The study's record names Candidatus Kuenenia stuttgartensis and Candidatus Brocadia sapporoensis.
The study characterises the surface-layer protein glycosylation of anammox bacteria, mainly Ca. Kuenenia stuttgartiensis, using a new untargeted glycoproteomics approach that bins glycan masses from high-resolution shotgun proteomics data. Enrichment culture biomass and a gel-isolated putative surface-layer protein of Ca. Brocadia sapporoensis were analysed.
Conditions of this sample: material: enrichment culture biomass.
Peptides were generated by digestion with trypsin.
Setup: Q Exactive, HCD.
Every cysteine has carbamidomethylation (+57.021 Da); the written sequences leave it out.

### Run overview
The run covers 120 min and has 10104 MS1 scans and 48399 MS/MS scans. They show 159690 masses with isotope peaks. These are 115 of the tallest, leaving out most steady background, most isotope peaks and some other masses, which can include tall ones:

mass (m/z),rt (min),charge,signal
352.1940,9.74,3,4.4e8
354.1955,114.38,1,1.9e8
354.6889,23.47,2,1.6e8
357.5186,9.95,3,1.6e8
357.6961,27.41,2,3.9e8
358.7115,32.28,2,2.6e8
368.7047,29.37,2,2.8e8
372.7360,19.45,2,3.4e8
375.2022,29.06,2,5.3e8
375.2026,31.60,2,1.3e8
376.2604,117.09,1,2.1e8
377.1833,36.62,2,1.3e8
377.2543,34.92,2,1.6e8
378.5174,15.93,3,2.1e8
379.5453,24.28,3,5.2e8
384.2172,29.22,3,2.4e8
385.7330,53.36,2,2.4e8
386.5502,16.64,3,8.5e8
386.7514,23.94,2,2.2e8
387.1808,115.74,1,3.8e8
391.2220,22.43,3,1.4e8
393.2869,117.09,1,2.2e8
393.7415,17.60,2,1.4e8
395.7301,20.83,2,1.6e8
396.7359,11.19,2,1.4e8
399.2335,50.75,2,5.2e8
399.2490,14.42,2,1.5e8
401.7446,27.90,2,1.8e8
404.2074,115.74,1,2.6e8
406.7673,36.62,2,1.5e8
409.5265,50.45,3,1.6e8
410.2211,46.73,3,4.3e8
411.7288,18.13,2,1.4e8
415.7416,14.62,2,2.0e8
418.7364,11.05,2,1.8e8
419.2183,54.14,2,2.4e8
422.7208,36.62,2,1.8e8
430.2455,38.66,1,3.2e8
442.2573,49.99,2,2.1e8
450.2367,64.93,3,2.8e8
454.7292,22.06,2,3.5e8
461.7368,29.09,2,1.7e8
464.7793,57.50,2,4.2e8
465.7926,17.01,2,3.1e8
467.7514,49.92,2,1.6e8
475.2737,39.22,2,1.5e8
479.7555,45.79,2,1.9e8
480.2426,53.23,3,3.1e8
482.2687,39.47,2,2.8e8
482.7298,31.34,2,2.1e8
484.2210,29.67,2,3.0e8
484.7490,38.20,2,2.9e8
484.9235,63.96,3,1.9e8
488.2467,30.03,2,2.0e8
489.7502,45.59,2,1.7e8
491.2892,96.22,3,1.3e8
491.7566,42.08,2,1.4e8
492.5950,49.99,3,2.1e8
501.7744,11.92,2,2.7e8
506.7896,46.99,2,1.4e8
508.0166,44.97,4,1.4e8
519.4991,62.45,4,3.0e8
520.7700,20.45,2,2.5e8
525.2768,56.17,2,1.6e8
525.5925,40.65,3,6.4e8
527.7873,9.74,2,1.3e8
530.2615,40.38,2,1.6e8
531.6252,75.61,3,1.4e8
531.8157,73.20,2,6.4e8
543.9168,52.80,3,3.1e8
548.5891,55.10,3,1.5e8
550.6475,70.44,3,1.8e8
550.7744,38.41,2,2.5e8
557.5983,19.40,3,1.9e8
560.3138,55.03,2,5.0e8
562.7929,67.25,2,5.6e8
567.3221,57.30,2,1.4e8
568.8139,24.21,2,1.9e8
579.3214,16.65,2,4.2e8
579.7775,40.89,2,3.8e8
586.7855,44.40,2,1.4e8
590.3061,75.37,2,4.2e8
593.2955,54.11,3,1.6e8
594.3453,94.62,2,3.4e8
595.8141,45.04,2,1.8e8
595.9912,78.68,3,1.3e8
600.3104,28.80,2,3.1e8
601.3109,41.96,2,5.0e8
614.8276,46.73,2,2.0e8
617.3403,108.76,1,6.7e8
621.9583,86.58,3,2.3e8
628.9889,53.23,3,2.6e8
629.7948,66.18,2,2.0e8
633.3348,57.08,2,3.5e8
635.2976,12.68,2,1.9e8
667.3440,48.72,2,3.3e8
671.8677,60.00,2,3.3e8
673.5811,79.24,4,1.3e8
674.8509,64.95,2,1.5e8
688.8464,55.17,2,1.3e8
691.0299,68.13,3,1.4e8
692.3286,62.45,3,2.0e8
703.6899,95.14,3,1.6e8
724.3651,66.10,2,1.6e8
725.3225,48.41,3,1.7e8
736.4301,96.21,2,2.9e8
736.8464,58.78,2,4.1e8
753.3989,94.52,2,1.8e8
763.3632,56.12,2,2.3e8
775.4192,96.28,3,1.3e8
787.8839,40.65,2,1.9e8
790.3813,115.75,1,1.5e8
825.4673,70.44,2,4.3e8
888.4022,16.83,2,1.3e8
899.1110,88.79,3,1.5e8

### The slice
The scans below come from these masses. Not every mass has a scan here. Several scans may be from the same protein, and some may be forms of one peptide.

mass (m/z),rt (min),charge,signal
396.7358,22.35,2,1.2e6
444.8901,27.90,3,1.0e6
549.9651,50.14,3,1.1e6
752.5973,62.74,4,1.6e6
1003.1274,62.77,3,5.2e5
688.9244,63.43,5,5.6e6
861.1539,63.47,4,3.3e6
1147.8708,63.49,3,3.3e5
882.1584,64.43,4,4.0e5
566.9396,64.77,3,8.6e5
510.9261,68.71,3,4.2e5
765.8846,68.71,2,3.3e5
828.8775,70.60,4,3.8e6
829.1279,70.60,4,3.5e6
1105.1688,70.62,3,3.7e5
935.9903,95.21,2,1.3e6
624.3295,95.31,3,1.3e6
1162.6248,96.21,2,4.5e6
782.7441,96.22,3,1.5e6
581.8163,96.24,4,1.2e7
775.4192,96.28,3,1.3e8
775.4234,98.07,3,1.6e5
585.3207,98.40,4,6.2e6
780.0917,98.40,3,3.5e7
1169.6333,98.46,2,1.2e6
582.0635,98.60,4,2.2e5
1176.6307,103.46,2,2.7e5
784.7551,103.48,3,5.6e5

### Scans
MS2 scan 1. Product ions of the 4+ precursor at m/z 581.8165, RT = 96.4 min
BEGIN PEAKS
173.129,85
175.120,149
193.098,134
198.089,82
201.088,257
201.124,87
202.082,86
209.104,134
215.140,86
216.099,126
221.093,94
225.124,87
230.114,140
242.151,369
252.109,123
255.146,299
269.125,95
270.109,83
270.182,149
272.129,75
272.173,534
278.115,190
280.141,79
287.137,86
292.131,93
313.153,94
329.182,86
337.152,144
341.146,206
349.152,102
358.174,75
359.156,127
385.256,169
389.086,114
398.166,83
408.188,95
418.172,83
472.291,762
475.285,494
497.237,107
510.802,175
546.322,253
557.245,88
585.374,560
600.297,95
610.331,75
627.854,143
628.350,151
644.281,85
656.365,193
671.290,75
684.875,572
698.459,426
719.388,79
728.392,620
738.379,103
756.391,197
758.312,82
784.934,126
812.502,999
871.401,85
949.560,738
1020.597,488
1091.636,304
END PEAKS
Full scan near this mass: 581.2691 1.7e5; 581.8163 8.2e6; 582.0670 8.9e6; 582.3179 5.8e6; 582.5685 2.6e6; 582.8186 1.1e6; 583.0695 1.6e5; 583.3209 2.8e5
Peptide matches: {"GVIQSAAELSGGYAAHNLLSLPR": 0.99}
Peak assignments: internal-LS-CO 173.13, y1 175.12, internal-GY-CO 193.10, internal-QS-H2O 198.09, internal-AE 201.09, internal-LS 201.12, internal-SGG 202.08, internal-AH 209.10, internal-QS 216.10, internal-GY 221.09, internal-SAA 230.11, internal-IQ 242.15, internal-HN 252.11, y2-NH3 255.15, internal-QSA-H2O 269.13, b3 270.18, y2 272.17, internal-GGY 278.12, internal-AAH 280.14, internal-QSA 287.14, internal-GYA 292.13, internal-IQS 329.18, internal-GGYA 349.15, internal-QSAA 358.17, internal-SAAE 359.16, y3 385.26, y4 472.29, y8²⁺ 475.29, y9²⁺ 510.80, y10²⁺ 546.32, y5 585.37, y11²⁺ 627.85, y11²⁺ 13C 628.35, y12²⁺ 656.37, y13²⁺ 684.88, y6 698.46, y14-H2O²⁺ 719.39, y14²⁺ 728.39, b8-H2O 738.38, b8 756.39, y15²⁺ 784.93, y7 812.50, y8 949.56, y9 1020.60, y10 1091.64

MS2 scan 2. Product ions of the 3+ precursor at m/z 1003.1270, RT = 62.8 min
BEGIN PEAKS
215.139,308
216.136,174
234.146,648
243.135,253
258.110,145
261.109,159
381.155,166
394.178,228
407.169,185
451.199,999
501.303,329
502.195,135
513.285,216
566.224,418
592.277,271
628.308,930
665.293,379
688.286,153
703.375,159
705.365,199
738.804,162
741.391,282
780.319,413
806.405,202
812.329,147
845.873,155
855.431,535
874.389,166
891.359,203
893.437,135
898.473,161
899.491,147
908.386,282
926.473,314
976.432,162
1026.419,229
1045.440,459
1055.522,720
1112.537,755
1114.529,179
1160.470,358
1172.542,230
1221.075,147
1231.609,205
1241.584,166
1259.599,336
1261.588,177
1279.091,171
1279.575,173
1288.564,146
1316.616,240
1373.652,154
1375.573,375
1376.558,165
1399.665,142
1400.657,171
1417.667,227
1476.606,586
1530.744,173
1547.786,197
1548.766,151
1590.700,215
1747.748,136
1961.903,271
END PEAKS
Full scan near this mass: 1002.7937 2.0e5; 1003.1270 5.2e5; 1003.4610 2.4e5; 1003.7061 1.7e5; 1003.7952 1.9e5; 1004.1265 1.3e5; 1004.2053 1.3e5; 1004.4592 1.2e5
Peptide matches: {"GRAVEDLNAEGFGTLTSQDHQDVDGCSK as its M+1 isotope": 0.99}
Peak assignments: internal-TL 215.14, y2-H2O 216.14, y2 234.15, internal-AEG 258.11, internal-QDH 381.16, y3 394.18, y4 451.20, b5 513.29, y5 566.22, b6 628.31, y6 665.29, y12²⁺ 688.29, y13²⁺ 738.80, b7 741.39, y7 780.32, y15²⁺ 845.87, b8 855.43, y16²⁺ 874.39, y8-NH3 891.36, a9 898.47, y8 908.39, b9 926.47, y18²⁺ 976.43, y9 1045.44, b10 1055.52, b11 1112.54, y10 1160.47, b23²⁺ 1221.08, a12 1231.61, b12-H2O 1241.58, b12 1259.60, b13 1316.62, y12 1375.57, b14-H2O 1399.67, b14-NH3 1400.66, b14 1417.67, y13 1476.61, b15 1530.74, y16 1747.75, b19 1961.90

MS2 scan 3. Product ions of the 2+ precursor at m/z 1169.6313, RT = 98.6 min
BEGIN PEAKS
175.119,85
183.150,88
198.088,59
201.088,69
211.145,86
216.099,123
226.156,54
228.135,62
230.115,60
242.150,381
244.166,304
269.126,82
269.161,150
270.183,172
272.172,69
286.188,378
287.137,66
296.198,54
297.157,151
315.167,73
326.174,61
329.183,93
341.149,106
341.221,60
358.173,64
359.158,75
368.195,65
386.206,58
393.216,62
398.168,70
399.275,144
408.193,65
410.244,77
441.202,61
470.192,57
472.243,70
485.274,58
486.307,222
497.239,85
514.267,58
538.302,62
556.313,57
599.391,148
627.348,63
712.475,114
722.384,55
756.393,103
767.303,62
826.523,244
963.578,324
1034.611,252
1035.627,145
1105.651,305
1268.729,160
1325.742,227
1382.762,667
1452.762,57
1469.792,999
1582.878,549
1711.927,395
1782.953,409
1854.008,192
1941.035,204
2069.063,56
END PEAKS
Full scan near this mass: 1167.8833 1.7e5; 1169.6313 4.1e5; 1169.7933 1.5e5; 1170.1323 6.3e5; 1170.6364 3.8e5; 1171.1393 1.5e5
Relative to scan 1, this peptide measures about 14.01 Da heavier. Recurring here: that scan's b3 and b8. Shifted by that mass: scan 1's y2 to 286.19, y3 to 399.28, y4 to 486.31, y5 to 599.39, y6 to 712.48.
Peptide matches: {"GVIQSAAELSGGYAAHNLLSLPR[+14.0157]": 0.70}
Peak assignments: internal-LP-CO 183.15, internal-QS-H2O 198.09, internal-AE 201.09, internal-LP 211.15, internal-QS 216.10, internal-NL 228.14, internal-SAA 230.12, internal-IQ 242.15, internal-QSA-H2O 269.13, y2-NH3 269.16, b3 270.18, y2 286.19, internal-QSA 287.14, internal-LSGG 315.17, internal-IQS 329.18, internal-VIQ 341.22, internal-QSAA 358.17, internal-SAAE 359.16, y3 399.28, b5 485.27, y4 486.31, b6-H2O 538.30, b6 556.31, y5 599.39, b7 627.35, y6 712.48, b8 756.39, y7 826.52, y8 963.58, y9 1034.61, y10 1105.65, y11 1268.73, y12 1325.74, y13 1382.76, y14-NH3 1452.76, y14 1469.79, y15 1582.88, y16 1711.93, y17 1782.95, y18 1854.01, y19 1941.04, y20 2069.06

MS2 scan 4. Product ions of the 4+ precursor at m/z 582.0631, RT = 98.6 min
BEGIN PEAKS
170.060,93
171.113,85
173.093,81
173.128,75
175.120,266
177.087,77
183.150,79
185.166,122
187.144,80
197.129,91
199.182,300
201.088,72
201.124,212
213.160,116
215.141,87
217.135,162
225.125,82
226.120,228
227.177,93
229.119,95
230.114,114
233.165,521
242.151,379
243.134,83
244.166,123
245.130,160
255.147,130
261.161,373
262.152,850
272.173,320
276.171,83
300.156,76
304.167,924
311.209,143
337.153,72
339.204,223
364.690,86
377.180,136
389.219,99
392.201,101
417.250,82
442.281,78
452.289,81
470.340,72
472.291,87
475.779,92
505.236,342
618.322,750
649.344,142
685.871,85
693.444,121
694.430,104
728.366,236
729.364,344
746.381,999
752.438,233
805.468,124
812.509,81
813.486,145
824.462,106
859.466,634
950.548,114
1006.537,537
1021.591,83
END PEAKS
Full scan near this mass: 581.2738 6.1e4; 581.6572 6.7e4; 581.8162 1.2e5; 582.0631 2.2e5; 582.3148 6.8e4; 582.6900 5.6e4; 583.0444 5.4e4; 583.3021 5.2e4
Against scan 1, the neutral mass is about 0.99 Da heavier. Recurring here: that scan's y1, y2 and y4. Moved by the same mass, divided by the ion's charge: scan 1's y7 to 813.49, y8 to 950.55, y8²⁺ to 475.78, y9 to 1021.59.
Peptide matches: {"GVIQSAAELSGGYAAHN[+0.9840]LLSLPR": 0.80}
Peak assignments: y1 175.12, y2-NH3 255.15, y2 272.17, y4 472.29, y8²⁺ 475.78, y7 813.49, y8 950.55, y9 1021.59

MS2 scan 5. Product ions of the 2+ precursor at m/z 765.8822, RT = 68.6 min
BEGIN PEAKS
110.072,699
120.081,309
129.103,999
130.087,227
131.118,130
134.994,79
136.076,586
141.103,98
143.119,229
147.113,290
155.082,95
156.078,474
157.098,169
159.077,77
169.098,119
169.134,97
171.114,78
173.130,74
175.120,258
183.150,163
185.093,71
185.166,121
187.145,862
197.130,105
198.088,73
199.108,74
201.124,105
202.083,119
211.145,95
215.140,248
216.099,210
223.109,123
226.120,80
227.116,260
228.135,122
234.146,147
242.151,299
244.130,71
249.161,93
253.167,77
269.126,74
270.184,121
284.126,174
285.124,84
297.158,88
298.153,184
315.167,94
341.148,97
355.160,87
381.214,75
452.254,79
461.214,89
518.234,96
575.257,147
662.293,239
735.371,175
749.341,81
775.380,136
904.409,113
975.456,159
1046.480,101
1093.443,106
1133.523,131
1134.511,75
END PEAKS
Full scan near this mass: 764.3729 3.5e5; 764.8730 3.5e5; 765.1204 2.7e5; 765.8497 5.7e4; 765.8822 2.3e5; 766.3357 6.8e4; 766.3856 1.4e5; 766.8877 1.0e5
Compared with scan 1, this peptide measures about 793.49 Da lighter. Shared peaks include scan 1's b3. Shifted by that mass: that scan's y8 to 156.08 (y1 here), y9 to 227.12 (y2 here), y10 to 298.15 (y3 here).
Peptide matches: {"GVIQSAAELSGGYAAH": 0.99}
Peak assignments: Imm-H 110.07, a2 129.10, Imm-Y 136.08, y1 156.08, b2 157.10, internal-SA 159.08, internal-LS-CO 173.13, internal-QS-H2O 198.09, internal-LS 201.12, internal-SGG 202.08, internal-QS 216.10, y2 227.12, internal-IQ 242.15, b3 270.18, y3 298.15, internal-LSGG 315.17, b4-NH3 381.21, y4 461.21, y5 518.23, y6 575.26, y7 662.29, y8 775.38, y9 904.41, y10 975.46, y11 1046.48, y12 1133.52

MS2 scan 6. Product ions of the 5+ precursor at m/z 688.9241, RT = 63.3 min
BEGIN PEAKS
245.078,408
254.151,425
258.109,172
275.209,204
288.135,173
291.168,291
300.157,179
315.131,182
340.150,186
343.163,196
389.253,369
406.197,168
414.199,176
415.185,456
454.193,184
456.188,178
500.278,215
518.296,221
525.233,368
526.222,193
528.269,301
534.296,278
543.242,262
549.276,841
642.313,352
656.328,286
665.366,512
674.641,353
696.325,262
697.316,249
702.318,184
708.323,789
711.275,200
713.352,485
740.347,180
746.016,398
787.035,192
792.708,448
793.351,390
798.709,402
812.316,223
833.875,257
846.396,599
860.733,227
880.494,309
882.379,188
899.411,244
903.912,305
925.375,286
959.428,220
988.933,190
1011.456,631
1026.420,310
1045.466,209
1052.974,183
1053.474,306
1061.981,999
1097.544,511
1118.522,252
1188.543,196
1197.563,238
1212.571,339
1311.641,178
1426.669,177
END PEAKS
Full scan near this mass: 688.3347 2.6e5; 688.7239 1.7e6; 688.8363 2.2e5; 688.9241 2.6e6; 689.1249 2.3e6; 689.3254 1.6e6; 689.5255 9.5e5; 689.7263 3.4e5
Peptide matches: {"AVEDLNAEGFGTLTSQDHQDVDGCSKFENKK as its M+1 isotope": 0.99}
Peak assignments: internal-ED 245.08, internal-AEG 258.11, y2 275.21, b3 300.16, internal-NAE 315.13, internal-DLN 343.16, y3 389.25, internal-DLNA 414.20, b4 415.19, y4 518.30, b5 528.27, y9²⁺ 549.28, b6 642.31, y11²⁺ 656.33, y5 665.37, y17³⁺ 674.64, b7-NH3 696.33, y18³⁺ 708.32, b7 713.35, y19³⁺ 746.02, y21³⁺ 798.71, y14²⁺ 846.40, y7 880.49, b9-NH3 882.38, b9 899.41, y15²⁺ 903.91, y16-NH3²⁺ 959.43, y17²⁺ 1011.46, y18-H2O²⁺ 1052.97, y18-NH3²⁺ 1053.47, y18²⁺ 1061.98, y9 1097.54, y19²⁺ 1118.52, y21-H2O²⁺ 1188.54, y21²⁺ 1197.56, y10 1212.57, y11 1311.64, y12 1426.67

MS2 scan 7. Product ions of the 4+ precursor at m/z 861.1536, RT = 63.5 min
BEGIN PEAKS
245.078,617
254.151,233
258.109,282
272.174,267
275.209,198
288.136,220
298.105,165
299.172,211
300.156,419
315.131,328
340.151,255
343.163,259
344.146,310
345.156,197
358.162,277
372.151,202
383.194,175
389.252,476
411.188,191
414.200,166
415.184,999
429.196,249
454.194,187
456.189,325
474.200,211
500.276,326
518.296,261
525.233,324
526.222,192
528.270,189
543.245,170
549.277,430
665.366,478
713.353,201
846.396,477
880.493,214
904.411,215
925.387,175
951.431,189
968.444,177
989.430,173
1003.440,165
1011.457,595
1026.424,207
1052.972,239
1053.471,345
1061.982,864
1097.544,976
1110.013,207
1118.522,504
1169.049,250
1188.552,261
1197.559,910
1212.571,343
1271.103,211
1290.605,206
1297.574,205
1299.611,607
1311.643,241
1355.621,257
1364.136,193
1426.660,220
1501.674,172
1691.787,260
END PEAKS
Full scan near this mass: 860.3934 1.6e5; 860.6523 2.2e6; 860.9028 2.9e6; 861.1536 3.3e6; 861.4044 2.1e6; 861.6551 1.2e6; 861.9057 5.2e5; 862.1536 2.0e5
Peptide matches: {"AVEDLNAEGFGTLTSQDHQDVDGCSKFENKK as its M+2 isotope": 0.98}
Peak assignments: internal-ED 245.08, internal-AEG 258.11, y2 275.21, internal-LNA 299.17, b3 300.16, internal-NAE 315.13, internal-EDL-H2O 340.15, internal-DLN 343.16, internal-VED 344.15, internal-EDL 358.16, internal-NAEG 372.15, y3 389.25, internal-DLNA 414.20, b4 415.18, a5 500.28, y4 518.30, b5 528.27, y9²⁺ 549.28, y5 665.37, b7 713.35, y14²⁺ 846.40, y7 880.49, y17²⁺ 1011.46, y18-H2O²⁺ 1052.97, y18-NH3²⁺ 1053.47, y18²⁺ 1061.98, y9 1097.54, y19-NH3²⁺ 1110.01, y19²⁺ 1118.52, y20²⁺ 1169.05, y21-H2O²⁺ 1188.55, y21²⁺ 1197.56, y10 1212.57, y22²⁺ 1271.10, y23-H2O²⁺ 1290.61, y23²⁺ 1299.61, y11 1311.64, y24-NH3²⁺ 1355.62, y24²⁺ 1364.14, y12 1426.66, y14 1691.79

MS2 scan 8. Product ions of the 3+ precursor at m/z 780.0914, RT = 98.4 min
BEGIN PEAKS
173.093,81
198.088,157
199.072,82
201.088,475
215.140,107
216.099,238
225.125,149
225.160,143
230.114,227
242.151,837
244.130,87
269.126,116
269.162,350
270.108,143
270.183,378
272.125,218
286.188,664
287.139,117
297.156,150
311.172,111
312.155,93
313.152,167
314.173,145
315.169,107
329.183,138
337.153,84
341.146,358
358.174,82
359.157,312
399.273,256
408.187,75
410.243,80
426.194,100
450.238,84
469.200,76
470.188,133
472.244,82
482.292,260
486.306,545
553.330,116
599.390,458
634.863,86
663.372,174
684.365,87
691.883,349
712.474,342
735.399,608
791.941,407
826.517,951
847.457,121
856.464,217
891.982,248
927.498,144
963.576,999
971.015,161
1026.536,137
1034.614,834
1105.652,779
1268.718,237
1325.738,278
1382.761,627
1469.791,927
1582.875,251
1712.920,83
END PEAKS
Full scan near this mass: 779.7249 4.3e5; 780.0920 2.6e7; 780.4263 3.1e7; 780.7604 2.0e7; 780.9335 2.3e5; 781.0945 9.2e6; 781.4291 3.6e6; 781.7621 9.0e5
Compared with scan 1, this peptide measures about 14.02 Da heavier. The peaks in common include scan 1's b3. Shifted by that mass: that scan's y2 to 286.19, y3 to 399.27, y4 to 486.31, y5 to 599.39, y6 to 712.47.
Peptide matches: {"GVIQSAAELSGGYAAHNLLSLPR[+14.0157]": 0.90}
Peak assignments: internal-AE-CO 173.09, internal-QS-H2O 198.09, internal-AE 201.09, internal-QS 216.10, internal-SAA 230.11, internal-IQ 242.15, internal-QSA-H2O 269.13, y2-NH3 269.16, b3 270.18, internal-AAE 272.13, y2 286.19, internal-QSA 287.14, internal-IQS-H2O 311.17, internal-AEL 314.17, internal-LSGG 315.17, internal-IQS 329.18, internal-QSAA 358.17, internal-SAAE 359.16, y3 399.27, y8²⁺ 482.29, y4 486.31, y10²⁺ 553.33, y5 599.39, y11²⁺ 634.86, y12²⁺ 663.37, y13²⁺ 691.88, y6 712.47, y14²⁺ 735.40, y15²⁺ 791.94, y7 826.52, y16-H2O²⁺ 847.46, y16²⁺ 856.46, y17²⁺ 891.98, y18²⁺ 927.50, y8 963.58, y19²⁺ 971.02, y20-NH3²⁺ 1026.54, y9 1034.61, y10 1105.65, y11 1268.72, y12 1325.74, y13 1382.76, y14 1469.79, y15 1582.88

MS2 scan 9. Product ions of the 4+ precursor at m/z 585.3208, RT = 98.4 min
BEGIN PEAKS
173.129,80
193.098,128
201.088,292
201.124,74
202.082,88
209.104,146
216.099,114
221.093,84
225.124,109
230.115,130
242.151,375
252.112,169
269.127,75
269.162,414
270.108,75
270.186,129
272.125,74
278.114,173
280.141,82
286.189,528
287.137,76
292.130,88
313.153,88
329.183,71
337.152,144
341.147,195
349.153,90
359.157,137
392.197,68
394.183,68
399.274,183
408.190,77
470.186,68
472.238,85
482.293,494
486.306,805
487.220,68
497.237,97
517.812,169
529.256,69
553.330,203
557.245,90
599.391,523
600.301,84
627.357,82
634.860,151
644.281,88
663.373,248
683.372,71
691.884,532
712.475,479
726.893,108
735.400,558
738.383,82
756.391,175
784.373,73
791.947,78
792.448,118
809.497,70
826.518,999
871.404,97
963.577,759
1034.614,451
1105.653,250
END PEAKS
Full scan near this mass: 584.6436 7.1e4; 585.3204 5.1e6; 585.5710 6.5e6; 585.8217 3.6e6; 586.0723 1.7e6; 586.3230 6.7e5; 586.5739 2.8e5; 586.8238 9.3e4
Same neutral mass as scan 8, in a different charge state and at about the same time. The peaks in common include that scan's y9, y10, y10²⁺, y11²⁺, y12²⁺, y13²⁺, y14²⁺ and y15²⁺.
Peptide matches: {"GVIQSAAELSGGYAAHNLLSLPR[+14.0157]": 0.90}
Peak assignments: internal-LS-CO 173.13, internal-GY-CO 193.10, internal-AE 201.09, internal-LS 201.12, internal-SGG 202.08, internal-AH 209.10, internal-QS 216.10, internal-GY 221.09, internal-SAA 230.12, internal-IQ 242.15, internal-HN 252.11, internal-QSA-H2O 269.13, y2-NH3 269.16, b3 270.19, internal-AAE 272.13, internal-GGY 278.11, internal-AAH 280.14, y2 286.19, internal-QSA 287.14, internal-GYA 292.13, internal-IQS 329.18, internal-GGYA 349.15, internal-SAAE 359.16, internal-AAHN 394.18, y3 399.27, y8²⁺ 482.29, y4 486.31, y9²⁺ 517.81, y10²⁺ 553.33, y5 599.39, y11²⁺ 634.86, y12²⁺ 663.37, y13-NH3²⁺ 683.37, y13²⁺ 691.88, y6 712.48, y14-NH3²⁺ 726.89, y14²⁺ 735.40, b8-H2O 738.38, b8 756.39, y15²⁺ 791.95, y15²⁺ 13C 792.45, y7-NH3 809.50, y7 826.52, y8 963.58, y9 1034.61, y10 1105.65

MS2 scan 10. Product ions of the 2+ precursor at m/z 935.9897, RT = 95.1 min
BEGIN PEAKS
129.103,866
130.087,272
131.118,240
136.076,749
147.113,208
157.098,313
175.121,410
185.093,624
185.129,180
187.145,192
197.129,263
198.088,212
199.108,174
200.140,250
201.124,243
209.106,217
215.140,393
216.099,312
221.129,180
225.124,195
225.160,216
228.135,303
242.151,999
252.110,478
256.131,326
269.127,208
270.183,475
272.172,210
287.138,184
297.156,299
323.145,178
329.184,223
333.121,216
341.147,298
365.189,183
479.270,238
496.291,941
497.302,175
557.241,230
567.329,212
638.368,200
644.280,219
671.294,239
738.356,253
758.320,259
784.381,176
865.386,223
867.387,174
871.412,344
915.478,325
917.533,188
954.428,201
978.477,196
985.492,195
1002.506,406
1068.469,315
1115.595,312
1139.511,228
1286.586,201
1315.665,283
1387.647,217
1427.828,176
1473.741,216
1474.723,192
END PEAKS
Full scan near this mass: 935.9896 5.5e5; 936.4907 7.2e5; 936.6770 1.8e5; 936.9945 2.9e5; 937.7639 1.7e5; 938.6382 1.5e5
Relative to scan 5, the neutral mass is about 340.21 Da heavier. Shared peaks include that scan's b2 and b3. Shifted by that mass: scan 5's y1 to 496.29 (y4 here), y2 to 567.33 (y5 here), y3 to 638.37 (y6 here), y6 to 915.48 (y9 here), y7 to 1002.51 (y10 here).
Peptide matches: {"GVIQSAAELSGGYAAHNLL": 0.99}
Peak assignments: a2 129.10, Imm-Y 136.08, b2 157.10, internal-QSA-H2O 269.13, b3 270.18, internal-QSA 287.14, internal-IQS 329.18, y4-NH3 479.27, y4 496.29, y5 567.33, y6 638.37, y9 915.48, y10-NH3 985.49, y10 1002.51, y11 1115.60, y13 1315.67, y15 1473.74

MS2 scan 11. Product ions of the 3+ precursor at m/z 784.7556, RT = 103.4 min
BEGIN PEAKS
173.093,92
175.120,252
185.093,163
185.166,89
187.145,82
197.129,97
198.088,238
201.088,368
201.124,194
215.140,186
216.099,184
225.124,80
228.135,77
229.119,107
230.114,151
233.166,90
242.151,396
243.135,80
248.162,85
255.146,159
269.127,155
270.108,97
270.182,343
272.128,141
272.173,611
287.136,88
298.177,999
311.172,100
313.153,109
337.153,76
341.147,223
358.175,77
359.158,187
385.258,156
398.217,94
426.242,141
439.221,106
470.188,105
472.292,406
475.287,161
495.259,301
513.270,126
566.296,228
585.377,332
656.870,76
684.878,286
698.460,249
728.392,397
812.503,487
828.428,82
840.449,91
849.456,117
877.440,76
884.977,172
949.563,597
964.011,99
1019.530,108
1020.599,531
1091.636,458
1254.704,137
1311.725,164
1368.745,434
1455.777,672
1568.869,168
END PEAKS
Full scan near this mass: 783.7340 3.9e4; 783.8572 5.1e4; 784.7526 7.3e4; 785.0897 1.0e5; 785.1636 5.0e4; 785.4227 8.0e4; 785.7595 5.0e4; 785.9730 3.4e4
Compared with scan 1, this peptide measures about 28.01 Da heavier. Recurring here: that scan's y6, y7, y8, y8²⁺, y9, y10, y13²⁺ and y14²⁺.
Peptide matches: {"[+27.9949]-GVIQSAAELSGGYAAHNLLSLPR": 0.90}
Peak assignments: internal-AE-CO 173.09, y1 175.12, b2 185.09, internal-QS-H2O 198.09, internal-AE 201.09, internal-LS 201.12, internal-EL-CO 215.14, internal-QS 216.10, internal-EL-H2O 225.12, y4-NH3²⁺ 228.14, internal-SAA 230.11, internal-IQ 242.15, internal-EL 243.14, y2-NH3 255.15, internal-QSA-H2O 269.13, a3 270.18, internal-AAE 272.13, y2 272.17, internal-QSA 287.14, b3 298.18, internal-QSAA 358.18, internal-SAAE 359.16, y3 385.26, y4 472.29, y8²⁺ 475.29, b5-H2O 495.26, b5 513.27, b6-H2O 566.30, y5 585.38, y13²⁺ 684.88, y6 698.46, y14²⁺ 728.39, y7 812.50, y16-H2O²⁺ 840.45, y16²⁺ 849.46, y17²⁺ 884.98, y8 949.56, y19²⁺ 964.01, y20-NH3²⁺ 1019.53, y9 1020.60, y10 1091.64, y11 1254.70, y12 1311.73, y13 1368.75, y14 1455.78, y15 1568.87

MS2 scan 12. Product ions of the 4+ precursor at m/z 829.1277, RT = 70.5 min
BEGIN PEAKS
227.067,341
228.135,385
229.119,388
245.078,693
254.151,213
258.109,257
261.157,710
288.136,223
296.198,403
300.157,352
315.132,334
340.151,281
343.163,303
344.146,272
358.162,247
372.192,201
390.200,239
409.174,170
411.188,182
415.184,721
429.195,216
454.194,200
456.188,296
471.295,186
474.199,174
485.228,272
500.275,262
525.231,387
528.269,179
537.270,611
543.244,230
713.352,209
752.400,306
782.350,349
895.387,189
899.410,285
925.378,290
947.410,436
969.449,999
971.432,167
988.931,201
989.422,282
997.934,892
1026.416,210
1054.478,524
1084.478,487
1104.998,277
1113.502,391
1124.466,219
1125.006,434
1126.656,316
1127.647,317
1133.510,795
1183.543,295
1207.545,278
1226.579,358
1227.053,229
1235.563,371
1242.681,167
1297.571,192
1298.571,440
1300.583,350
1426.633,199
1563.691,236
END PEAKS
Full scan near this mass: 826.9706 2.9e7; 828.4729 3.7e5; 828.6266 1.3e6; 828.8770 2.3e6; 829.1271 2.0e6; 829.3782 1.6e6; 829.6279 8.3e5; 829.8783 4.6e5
Peptide matches: {"AVEDLNAEGFGTLTSQDHQDVDGCSKFENK as its M+2 isotope": 0.98}
Peak assignments: internal-ED-H2O 227.07, internal-LN 228.14, internal-VE 229.12, internal-ED 245.08, internal-AEG 258.11, y2 261.16, b3 300.16, internal-NAE 315.13, internal-EDL-H2O 340.15, internal-DLN 343.16, internal-VED 344.15, internal-EDL 358.16, y3-H2O 372.19, y3 390.20, b4 415.18, y8²⁺ 485.23, a5 500.28, b5 528.27, y4 537.27, b7 713.35, y6 752.40, y13²⁺ 782.35, b9 899.41, y16²⁺ 947.41, y8 969.45, y17-H2O²⁺ 988.93, y17-NH3²⁺ 989.42, y17²⁺ 997.93, y18²⁺ 1054.48, y9 1084.48, y19²⁺ 1105.00, y20-NH3²⁺ 1125.01, y20²⁺ 1133.51, y10 1183.54, y22-NH3²⁺ 1227.05, y22²⁺ 1235.56, y11 1298.57, y12 1426.63, y13 1563.69

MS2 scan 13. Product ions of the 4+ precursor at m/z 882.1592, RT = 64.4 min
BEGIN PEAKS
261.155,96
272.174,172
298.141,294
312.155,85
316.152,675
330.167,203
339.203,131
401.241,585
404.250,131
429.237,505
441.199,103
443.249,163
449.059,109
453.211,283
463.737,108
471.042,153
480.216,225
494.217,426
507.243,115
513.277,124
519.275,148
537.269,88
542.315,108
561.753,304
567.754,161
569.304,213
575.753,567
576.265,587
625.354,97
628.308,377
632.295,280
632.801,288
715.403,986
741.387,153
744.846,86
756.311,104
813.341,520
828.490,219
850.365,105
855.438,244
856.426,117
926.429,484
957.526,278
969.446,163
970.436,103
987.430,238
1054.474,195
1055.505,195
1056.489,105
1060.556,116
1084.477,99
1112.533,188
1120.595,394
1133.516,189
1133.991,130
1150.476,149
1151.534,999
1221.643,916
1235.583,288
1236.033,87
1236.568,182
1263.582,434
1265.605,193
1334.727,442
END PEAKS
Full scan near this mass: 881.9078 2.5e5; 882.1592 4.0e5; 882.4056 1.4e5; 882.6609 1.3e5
Peptide matches: {"GRAVEDLNAEGFGTLTSQDHQDVDGCSKFENK as its M+1 isotope": 0.90}
Peak assignments: y2 261.16, b9²⁺ 463.74, b5 513.28, y4 537.27, b6 628.31, b7 741.39, b8 855.44, y8 969.45, y18²⁺ 1054.47, b10 1055.51, y9 1084.48, b11 1112.53, y20²⁺ 1133.52

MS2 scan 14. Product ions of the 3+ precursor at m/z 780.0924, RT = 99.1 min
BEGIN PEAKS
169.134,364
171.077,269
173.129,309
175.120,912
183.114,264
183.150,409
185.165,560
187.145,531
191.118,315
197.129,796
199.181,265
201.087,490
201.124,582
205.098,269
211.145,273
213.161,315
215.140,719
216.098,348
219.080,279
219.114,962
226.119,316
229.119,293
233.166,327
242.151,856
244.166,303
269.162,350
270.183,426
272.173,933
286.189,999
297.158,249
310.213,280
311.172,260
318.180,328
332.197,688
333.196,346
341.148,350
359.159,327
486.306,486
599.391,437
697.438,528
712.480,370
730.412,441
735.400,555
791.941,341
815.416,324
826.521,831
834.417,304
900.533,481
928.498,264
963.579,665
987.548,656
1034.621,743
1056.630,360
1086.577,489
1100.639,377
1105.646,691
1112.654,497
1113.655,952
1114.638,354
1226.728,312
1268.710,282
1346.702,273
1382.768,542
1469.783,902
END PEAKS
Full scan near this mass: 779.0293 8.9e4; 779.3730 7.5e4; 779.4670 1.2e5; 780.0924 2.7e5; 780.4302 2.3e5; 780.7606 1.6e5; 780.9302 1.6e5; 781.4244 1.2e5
The same neutral mass as scan 9, at another charge. Recurring here: that scan's y5, y6, y7, y8, y9, y10, y14²⁺ and y15²⁺.
Peptide matches: {"GVIQSAAELSGGYAAHNLLSLPR[+14.0157]": 0.75}
Peak assignments: y2-NH3 269.16, b3 270.18, y2 286.19, internal-SAAE 359.16, y4 486.31, y5 599.39, y6 712.48, y14²⁺ 735.40, y15²⁺ 791.94, y7 826.52, y8 963.58, y9 1034.62, y10 1105.65, y11 1268.71, y13 1382.77, y14 1469.78

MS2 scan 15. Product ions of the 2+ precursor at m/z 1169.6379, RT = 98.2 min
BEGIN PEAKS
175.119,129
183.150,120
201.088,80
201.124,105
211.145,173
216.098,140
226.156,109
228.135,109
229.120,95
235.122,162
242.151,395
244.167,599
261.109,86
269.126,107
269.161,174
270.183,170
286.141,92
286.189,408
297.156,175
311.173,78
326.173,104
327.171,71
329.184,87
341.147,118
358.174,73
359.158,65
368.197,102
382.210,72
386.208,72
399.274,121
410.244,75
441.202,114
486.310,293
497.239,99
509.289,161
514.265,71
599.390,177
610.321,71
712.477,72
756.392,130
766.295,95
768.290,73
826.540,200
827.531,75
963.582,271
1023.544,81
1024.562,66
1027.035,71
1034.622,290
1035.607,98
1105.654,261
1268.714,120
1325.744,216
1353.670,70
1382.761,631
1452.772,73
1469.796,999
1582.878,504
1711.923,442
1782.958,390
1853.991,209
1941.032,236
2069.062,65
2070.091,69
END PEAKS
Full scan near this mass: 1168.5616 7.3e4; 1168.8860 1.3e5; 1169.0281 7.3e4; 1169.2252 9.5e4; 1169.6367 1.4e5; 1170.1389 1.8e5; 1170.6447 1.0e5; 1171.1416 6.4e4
Same neutral mass as scan 9, in a different charge state and at about the same time. Recurring here: that scan's y2, y3, y4, y5, y6, y8, y9 and y10.
Peptide matches: {"GVIQSAAELSGGYAAHNLLSLPR[+14.0157]": 0.60}
Peak assignments: internal-LP-CO 183.15, internal-AE 201.09, internal-LS 201.12, internal-LP 211.15, internal-QS 216.10, internal-NL 228.14, internal-IQ 242.15, y2-NH3 269.16, b3 270.18, y2 286.19, internal-IQS-H2O 311.17, internal-IQS 329.18, internal-QSAA 358.17, internal-SAAE 359.16, y3 399.27, y4 486.31, y5 599.39, b7-NH3 610.32, y6 712.48, b8 756.39, y8 963.58, b21²⁺ 1027.04, y9 1034.62, y10 1105.65, y11 1268.71, y12 1325.74, y13 1382.76, y14-NH3 1452.77, y14 1469.80, y15 1582.88, y16 1711.92, y17 1782.96, y18 1853.99, y19 1941.03

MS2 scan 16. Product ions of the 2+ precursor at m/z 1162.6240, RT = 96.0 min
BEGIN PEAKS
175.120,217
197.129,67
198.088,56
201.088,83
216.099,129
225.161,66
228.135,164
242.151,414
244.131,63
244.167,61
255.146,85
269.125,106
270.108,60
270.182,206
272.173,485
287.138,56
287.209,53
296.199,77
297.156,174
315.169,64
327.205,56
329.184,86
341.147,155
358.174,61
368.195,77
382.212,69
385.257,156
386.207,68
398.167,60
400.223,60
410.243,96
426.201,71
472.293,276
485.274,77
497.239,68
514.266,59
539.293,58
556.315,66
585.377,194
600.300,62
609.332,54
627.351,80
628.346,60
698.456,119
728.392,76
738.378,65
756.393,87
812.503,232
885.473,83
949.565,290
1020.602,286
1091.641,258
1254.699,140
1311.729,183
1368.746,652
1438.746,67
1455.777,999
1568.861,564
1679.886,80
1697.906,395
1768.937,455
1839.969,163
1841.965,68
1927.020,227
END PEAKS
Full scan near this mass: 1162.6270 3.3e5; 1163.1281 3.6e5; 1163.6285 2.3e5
The same neutral mass as scan 1, at another charge and at about the same time. Recurring here: that scan's y4, y5, y6, y7, y8, y9, y10 and y14²⁺.
Peptide matches: {"GVIQSAAELSGGYAAHNLLSLPR": 0.99}
Peak assignments: y1 175.12, internal-QS-H2O 198.09, internal-AE 201.09, internal-QS 216.10, internal-NL 228.14, internal-IQ 242.15, y2-NH3 255.15, internal-QSA-H2O 269.13, b3 270.18, y2 272.17, internal-QSA 287.14, internal-LSGG 315.17, internal-IQS 329.18, internal-QSAA 358.17, y3 385.26, internal-IQSA 400.22, y4 472.29, b5 485.27, b6 556.32, y5 585.38, b7-H2O 609.33, b7 627.35, y6 698.46, y14²⁺ 728.39, b8-H2O 738.38, b8 756.39, y7 812.50, y8 949.57, y9 1020.60, y10 1091.64, y11 1254.70, y12 1311.73, y13 1368.75, y14-NH3 1438.75, y14 1455.78, y15 1568.86, y16-H2O 1679.89, y16 1697.91, y17 1768.94, y18 1839.97, y19 1927.02

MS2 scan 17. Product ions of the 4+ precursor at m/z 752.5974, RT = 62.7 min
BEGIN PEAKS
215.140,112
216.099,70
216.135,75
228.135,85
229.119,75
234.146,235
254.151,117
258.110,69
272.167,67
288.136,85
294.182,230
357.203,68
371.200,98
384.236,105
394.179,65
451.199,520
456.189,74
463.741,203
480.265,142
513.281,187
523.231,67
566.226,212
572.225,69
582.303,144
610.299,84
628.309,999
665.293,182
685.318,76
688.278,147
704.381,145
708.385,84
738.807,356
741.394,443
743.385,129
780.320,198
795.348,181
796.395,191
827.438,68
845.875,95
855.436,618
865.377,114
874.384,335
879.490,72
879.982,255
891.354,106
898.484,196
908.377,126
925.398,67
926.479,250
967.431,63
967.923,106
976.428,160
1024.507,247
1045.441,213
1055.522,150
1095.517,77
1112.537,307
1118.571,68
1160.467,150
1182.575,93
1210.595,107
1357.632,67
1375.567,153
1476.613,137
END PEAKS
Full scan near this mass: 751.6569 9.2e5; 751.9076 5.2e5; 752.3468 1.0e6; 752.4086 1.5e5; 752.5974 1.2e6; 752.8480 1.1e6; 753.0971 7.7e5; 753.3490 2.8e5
Peptide matches: {"GRAVEDLNAEGFGTLTSQDHQDVDGCSK as its M+1 isotope": 0.99}
Peak assignments: internal-TL 215.14, internal-SQ 216.10, y2-H2O 216.14, internal-LN 228.14, internal-VE 229.12, y2 234.15, internal-AEG 258.11, b7²⁺ 371.20, b4 384.24, y3 394.18, y4 451.20, b9²⁺ 463.74, b5 513.28, y9²⁺ 523.23, y5 566.23, y10-NH3²⁺ 572.23, b6-H2O 610.30, b6 628.31, y6 665.29, y12²⁺ 688.28, y13²⁺ 738.81, b7 741.39, y7 780.32, y14²⁺ 795.35, a8 827.44, y15²⁺ 845.88, b8 855.44, y16-H2O²⁺ 865.38, y16²⁺ 874.38, y8-NH3 891.35, a9 898.48, y8 908.38, b9 926.48, y18-H2O²⁺ 967.43, y18-NH3²⁺ 967.92, y18²⁺ 976.43, y9 1045.44, b10 1055.52, b11-NH3 1095.52, b11 1112.54, y10 1160.47, y12 1375.57, y13 1476.61

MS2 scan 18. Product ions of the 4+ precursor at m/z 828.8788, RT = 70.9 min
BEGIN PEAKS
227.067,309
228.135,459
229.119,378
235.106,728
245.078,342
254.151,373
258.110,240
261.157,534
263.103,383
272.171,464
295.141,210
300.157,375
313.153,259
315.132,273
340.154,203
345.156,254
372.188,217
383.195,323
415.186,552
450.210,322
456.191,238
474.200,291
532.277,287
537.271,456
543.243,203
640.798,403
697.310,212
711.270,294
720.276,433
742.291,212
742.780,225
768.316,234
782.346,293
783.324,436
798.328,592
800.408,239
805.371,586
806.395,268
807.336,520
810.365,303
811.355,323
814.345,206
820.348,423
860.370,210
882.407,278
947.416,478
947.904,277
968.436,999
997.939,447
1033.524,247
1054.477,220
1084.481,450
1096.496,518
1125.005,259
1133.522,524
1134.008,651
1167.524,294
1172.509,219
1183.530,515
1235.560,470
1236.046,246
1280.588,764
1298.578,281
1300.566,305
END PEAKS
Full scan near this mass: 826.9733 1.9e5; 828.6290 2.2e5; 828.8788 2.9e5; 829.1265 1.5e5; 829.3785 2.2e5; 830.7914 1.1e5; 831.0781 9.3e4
Peptide matches: {"AVEDLNAEGFGTLTSQDHQDVDGCSKFENK as its M+1 isotope": 0.80, "AVEDLN[+0.9840]AEGFGTLTSQDHQDVDGCSKFENK": 0.10}
Peak assignments (first sequence): internal-AEG 258.11, y2 261.16, b3 300.16, internal-NAE 315.13, y3-H2O 372.19, b4 415.19, y4 537.27, y11-H2O²⁺ 640.80, y13²⁺ 782.35, y16²⁺ 947.42, y17²⁺ 997.94, y18²⁺ 1054.48, y9 1084.48, y19-NH3²⁺ 1096.50, y20-NH3²⁺ 1125.01, y20²⁺ 1133.52, y10 1183.53, y22²⁺ 1235.56, y11-H2O 1280.59, y11 1298.58

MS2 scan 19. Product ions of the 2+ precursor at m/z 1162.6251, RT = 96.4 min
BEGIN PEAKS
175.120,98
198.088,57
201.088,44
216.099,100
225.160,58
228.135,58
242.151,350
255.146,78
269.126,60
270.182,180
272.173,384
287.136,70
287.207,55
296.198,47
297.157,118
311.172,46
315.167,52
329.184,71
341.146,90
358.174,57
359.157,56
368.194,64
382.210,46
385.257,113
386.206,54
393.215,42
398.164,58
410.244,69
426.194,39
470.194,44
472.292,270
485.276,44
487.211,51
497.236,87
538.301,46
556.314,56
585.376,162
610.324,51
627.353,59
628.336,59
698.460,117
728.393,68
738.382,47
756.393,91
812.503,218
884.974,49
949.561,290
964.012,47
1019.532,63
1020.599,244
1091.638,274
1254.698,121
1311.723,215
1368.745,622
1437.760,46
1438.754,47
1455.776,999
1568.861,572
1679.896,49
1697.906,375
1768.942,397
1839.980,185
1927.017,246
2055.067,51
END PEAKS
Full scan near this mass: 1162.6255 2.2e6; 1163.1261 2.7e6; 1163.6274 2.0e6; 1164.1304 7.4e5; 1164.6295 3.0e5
Same neutral mass as scan 1, in a different charge state and at about the same time. Shared peaks include scan 1's y4, y5, y6, y7, y8, y9, y10 and y14²⁺.
Peptide matches: {"GVIQSAAELSGGYAAHNLLSLPR": 0.99}
Peak assignments: y1 175.12, internal-QS-H2O 198.09, internal-AE 201.09, internal-QS 216.10, internal-NL 228.14, internal-IQ 242.15, y2-NH3 255.15, internal-QSA-H2O 269.13, b3 270.18, y2 272.17, internal-QSA 287.14, internal-IQS-H2O 311.17, internal-LSGG 315.17, internal-IQS 329.18, internal-QSAA 358.17, internal-SAAE 359.16, y3 385.26, y4 472.29, b5 485.28, b6-H2O 538.30, b6 556.31, y5 585.38, b7-NH3 610.32, b7 627.35, y6 698.46, y14²⁺ 728.39, b8-H2O 738.38, b8 756.39, y7 812.50, y17²⁺ 884.97, y8 949.56, y19²⁺ 964.01, y20-NH3²⁺ 1019.53, y9 1020.60, y10 1091.64, y11 1254.70, y12 1311.72, y13 1368.75, y14-H2O 1437.76, y14-NH3 1438.75, y14 1455.78, y15 1568.86, y16-H2O 1679.90, y16 1697.91, y17 1768.94, y18 1839.98, y19 1927.02, y20 2055.07

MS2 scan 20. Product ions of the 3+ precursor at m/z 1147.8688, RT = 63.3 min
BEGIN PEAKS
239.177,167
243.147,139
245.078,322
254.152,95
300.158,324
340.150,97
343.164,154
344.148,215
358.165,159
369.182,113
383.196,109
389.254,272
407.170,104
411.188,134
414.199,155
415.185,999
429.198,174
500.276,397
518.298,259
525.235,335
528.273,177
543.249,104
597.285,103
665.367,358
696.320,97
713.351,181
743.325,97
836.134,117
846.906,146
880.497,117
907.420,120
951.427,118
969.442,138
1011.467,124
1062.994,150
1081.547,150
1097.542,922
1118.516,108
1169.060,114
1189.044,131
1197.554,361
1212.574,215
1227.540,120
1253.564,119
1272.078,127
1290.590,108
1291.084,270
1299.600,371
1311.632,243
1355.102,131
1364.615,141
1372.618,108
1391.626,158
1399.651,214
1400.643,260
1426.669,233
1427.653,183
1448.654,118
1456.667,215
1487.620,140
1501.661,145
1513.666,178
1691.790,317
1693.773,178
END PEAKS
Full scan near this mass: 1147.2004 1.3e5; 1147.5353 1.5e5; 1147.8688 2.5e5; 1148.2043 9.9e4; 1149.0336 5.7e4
Peptide matches: {"AVEDLNAEGFGTLTSQDHQDVDGCSKFENKK as its M+2 isotope": 0.99}
Peak assignments: internal-NK 243.15, internal-ED 245.08, b3 300.16, internal-EDL-H2O 340.15, internal-DLN 343.16, internal-VED 344.15, internal-EDL 358.17, y3 389.25, internal-DLNA 414.20, b4 415.19, y4-H2O 500.28, y4 518.30, b5 528.27, y5 665.37, b7-NH3 696.32, b7 713.35, y7 880.50, y17²⁺ 1011.47, y9 1097.54, y19²⁺ 1118.52, y20²⁺ 1169.06, y21-NH3²⁺ 1189.04, y21²⁺ 1197.55, y10 1212.57, y23-H2O²⁺ 1290.59, y23-NH3²⁺ 1291.08, y23²⁺ 1299.60, y11 1311.63, y24-H2O²⁺ 1355.10, y25²⁺ 1399.65, y12 1426.67, y26²⁺ 1456.67, y14 1691.79

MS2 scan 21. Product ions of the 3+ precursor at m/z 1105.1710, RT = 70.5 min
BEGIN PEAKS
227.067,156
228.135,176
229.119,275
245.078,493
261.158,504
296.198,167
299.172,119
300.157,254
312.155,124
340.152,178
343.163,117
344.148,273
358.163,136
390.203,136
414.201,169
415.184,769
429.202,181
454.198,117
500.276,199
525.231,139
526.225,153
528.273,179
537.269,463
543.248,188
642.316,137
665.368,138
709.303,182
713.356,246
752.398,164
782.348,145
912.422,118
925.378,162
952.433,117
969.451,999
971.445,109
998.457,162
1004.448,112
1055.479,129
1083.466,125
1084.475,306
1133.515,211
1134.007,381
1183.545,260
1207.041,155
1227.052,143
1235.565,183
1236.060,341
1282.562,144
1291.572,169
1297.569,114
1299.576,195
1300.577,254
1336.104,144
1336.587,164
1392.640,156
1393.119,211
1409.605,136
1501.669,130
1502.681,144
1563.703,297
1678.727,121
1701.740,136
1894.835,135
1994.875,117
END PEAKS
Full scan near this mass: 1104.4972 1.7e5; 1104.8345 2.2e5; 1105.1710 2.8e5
Peptide matches: {"AVEDLNAEGFGTLTSQDHQDVDGCSKFENK as its M+2 isotope": 0.95}
Peak assignments: internal-ED-H2O 227.07, internal-LN 228.14, internal-VE 229.12, internal-ED 245.08, y2 261.16, internal-LNA 299.17, b3 300.16, internal-EDL-H2O 340.15, internal-DLN 343.16, internal-VED 344.15, internal-EDL 358.16, y3 390.20, internal-DLNA 414.20, b4 415.18, a5 500.28, b5 528.27, y4 537.27, b6 642.32, y5 665.37, b7 713.36, y6 752.40, y13²⁺ 782.35, y7 912.42, y8-NH3 952.43, y8 969.45, b19-H2O²⁺ 998.46, y9 1084.48, y20²⁺ 1133.52, y20²⁺ 13C 1134.01, y10 1183.55, y21²⁺ 1207.04, y22-NH3²⁺ 1227.05, y22²⁺ 1235.57, y22²⁺ 13C 1236.06, y23-NH3²⁺ 1291.57, y25²⁺ 1392.64, y12-NH3 1409.61, y13 1563.70, y14 1678.73, y17 1994.88

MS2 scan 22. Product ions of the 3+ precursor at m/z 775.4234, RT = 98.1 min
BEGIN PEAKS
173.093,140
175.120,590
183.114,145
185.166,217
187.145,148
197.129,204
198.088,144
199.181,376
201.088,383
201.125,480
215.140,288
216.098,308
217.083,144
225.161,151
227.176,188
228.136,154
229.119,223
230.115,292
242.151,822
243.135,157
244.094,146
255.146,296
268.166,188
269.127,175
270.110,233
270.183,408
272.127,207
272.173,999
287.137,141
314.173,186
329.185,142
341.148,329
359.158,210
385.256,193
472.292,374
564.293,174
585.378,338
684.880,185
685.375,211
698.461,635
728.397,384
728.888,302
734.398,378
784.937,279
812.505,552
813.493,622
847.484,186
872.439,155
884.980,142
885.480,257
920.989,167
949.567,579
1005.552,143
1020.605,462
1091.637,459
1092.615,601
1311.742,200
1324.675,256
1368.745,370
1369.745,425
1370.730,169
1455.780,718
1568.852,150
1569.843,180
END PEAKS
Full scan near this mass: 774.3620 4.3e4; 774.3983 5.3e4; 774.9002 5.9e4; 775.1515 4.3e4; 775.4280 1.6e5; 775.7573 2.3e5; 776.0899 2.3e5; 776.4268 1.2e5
The same neutral mass as scan 1, in a different charge state, but 2 min later. The peaks in common include scan 1's y6, y7, y8, y9, y10, y13²⁺, y14²⁺ and y15²⁺.
Peptide matches: {"GVIQSAAELSGGYAAHNLLSLPR": 0.99}
Peak assignments: internal-AE-CO 173.09, y1 175.12, internal-LS-H2O 183.11, internal-QS-H2O 198.09, internal-LL-CO 199.18, internal-AE 201.09, internal-LS 201.13, internal-EL-CO 215.14, internal-QS 216.10, internal-LL 227.18, y4-NH3²⁺ 228.14, internal-SAA 230.12, internal-IQ 242.15, internal-EL 243.14, y2-NH3 255.15, internal-QSA-H2O 269.13, b3 270.18, internal-AAE 272.13, y2 272.17, internal-QSA 287.14, internal-AEL 314.17, internal-IQS 329.19, internal-SAAE 359.16, y3 385.26, y4 472.29, y5 585.38, y13²⁺ 684.88, y6 698.46, y14²⁺ 728.40, y15²⁺ 784.94, y7 812.51, y17²⁺ 884.98, y17²⁺ 13C 885.48, y8 949.57, y9 1020.61, y10 1091.64, y12 1311.74, y13 1368.75, y13 13C 1369.75, y14 1455.78, y15 1568.85, y15 13C 1569.84

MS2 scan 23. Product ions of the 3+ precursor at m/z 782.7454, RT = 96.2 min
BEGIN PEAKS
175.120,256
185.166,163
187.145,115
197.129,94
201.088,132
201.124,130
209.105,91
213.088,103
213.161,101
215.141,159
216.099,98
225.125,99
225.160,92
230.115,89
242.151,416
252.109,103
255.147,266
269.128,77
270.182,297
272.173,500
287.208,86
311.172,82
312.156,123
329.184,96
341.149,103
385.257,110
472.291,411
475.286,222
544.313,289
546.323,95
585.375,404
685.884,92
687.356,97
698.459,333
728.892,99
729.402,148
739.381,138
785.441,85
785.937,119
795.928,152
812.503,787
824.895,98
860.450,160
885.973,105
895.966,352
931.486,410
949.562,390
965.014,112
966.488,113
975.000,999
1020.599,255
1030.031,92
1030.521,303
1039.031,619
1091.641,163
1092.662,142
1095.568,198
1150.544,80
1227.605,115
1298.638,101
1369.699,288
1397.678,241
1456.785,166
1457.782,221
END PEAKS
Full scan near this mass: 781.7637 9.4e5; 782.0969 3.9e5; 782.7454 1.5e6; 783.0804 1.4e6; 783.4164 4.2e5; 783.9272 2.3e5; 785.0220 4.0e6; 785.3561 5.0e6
Peptide matches: unknown

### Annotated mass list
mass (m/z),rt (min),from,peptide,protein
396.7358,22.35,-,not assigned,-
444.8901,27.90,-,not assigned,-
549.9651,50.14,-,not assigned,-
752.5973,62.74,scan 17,GRAVEDLNAEGFGTLTSQDHQDVDGCSK as its M+1 isotope,nrxC
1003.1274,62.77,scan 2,GRAVEDLNAEGFGTLTSQDHQDVDGCSK as its M+1 isotope,nrxC
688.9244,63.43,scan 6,AVEDLNAEGFGTLTSQDHQDVDGCSKFENKK as its M+1 isotope,nrxC
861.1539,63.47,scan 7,AVEDLNAEGFGTLTSQDHQDVDGCSKFENKK as its M+2 isotope,nrxC
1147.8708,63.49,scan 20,AVEDLNAEGFGTLTSQDHQDVDGCSKFENKK as its M+2 isotope,nrxC
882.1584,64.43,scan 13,GRAVEDLNAEGFGTLTSQDHQDVDGCSKFENK as its M+1 isotope,nrxC
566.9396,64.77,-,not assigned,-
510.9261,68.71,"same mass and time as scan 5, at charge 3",GVIQSAAELSGGYAAH,nrxC
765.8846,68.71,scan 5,GVIQSAAELSGGYAAH,nrxC
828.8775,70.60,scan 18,AVEDLNAEGFGTLTSQDHQDVDGCSKFENK as its M+1 isotope (uncertain),nrxC
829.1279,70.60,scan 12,AVEDLNAEGFGTLTSQDHQDVDGCSKFENK as its M+2 isotope,nrxC
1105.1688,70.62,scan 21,AVEDLNAEGFGTLTSQDHQDVDGCSKFENK as its M+2 isotope,nrxC
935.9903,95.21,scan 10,GVIQSAAELSGGYAAHNLL,nrxC
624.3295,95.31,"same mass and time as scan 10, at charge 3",GVIQSAAELSGGYAAHNLL,nrxC
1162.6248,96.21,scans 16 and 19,GVIQSAAELSGGYAAHNLLSLPR,nrxC
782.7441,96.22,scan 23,not assigned,-
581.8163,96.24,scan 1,GVIQSAAELSGGYAAHNLLSLPR,nrxC
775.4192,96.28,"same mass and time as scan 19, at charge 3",GVIQSAAELSGGYAAHNLLSLPR,nrxC
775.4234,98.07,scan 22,GVIQSAAELSGGYAAHNLLSLPR,nrxC
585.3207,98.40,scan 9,GVIQSAAELSGGYAAHNLLSLPR[+14.0157],nrxC
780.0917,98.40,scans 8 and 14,GVIQSAAELSGGYAAHNLLSLPR[+14.0157],nrxC
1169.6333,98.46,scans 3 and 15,GVIQSAAELSGGYAAHNLLSLPR[+14.0157] (uncertain),"nrxC, if the peptide is right"
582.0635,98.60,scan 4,GVIQSAAELSGGYAAHN[+0.9840]LLSLPR (uncertain),"nrxC, if the peptide is right"
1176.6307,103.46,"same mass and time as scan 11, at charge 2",[+27.9949]-GVIQSAAELSGGYAAHNLLSLPR,nrxC
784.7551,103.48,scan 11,[+27.9949]-GVIQSAAELSGGYAAHNLLSLPR,nrxC

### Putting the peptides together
- Scans 1, 2, 5, 6, 7, 8, 9, 10, 11, 12, 13, 16, 17, 18, 19, 20, 21 and 22: 7 peptides of Nitrite oxidoreductase subunit C (nrxC, Q1PZD4, Kuenenia stuttgartiensis). These scans cover residues 207-262 of its 322 residues. Scans 3, 4, 14 and 15 may belong here too.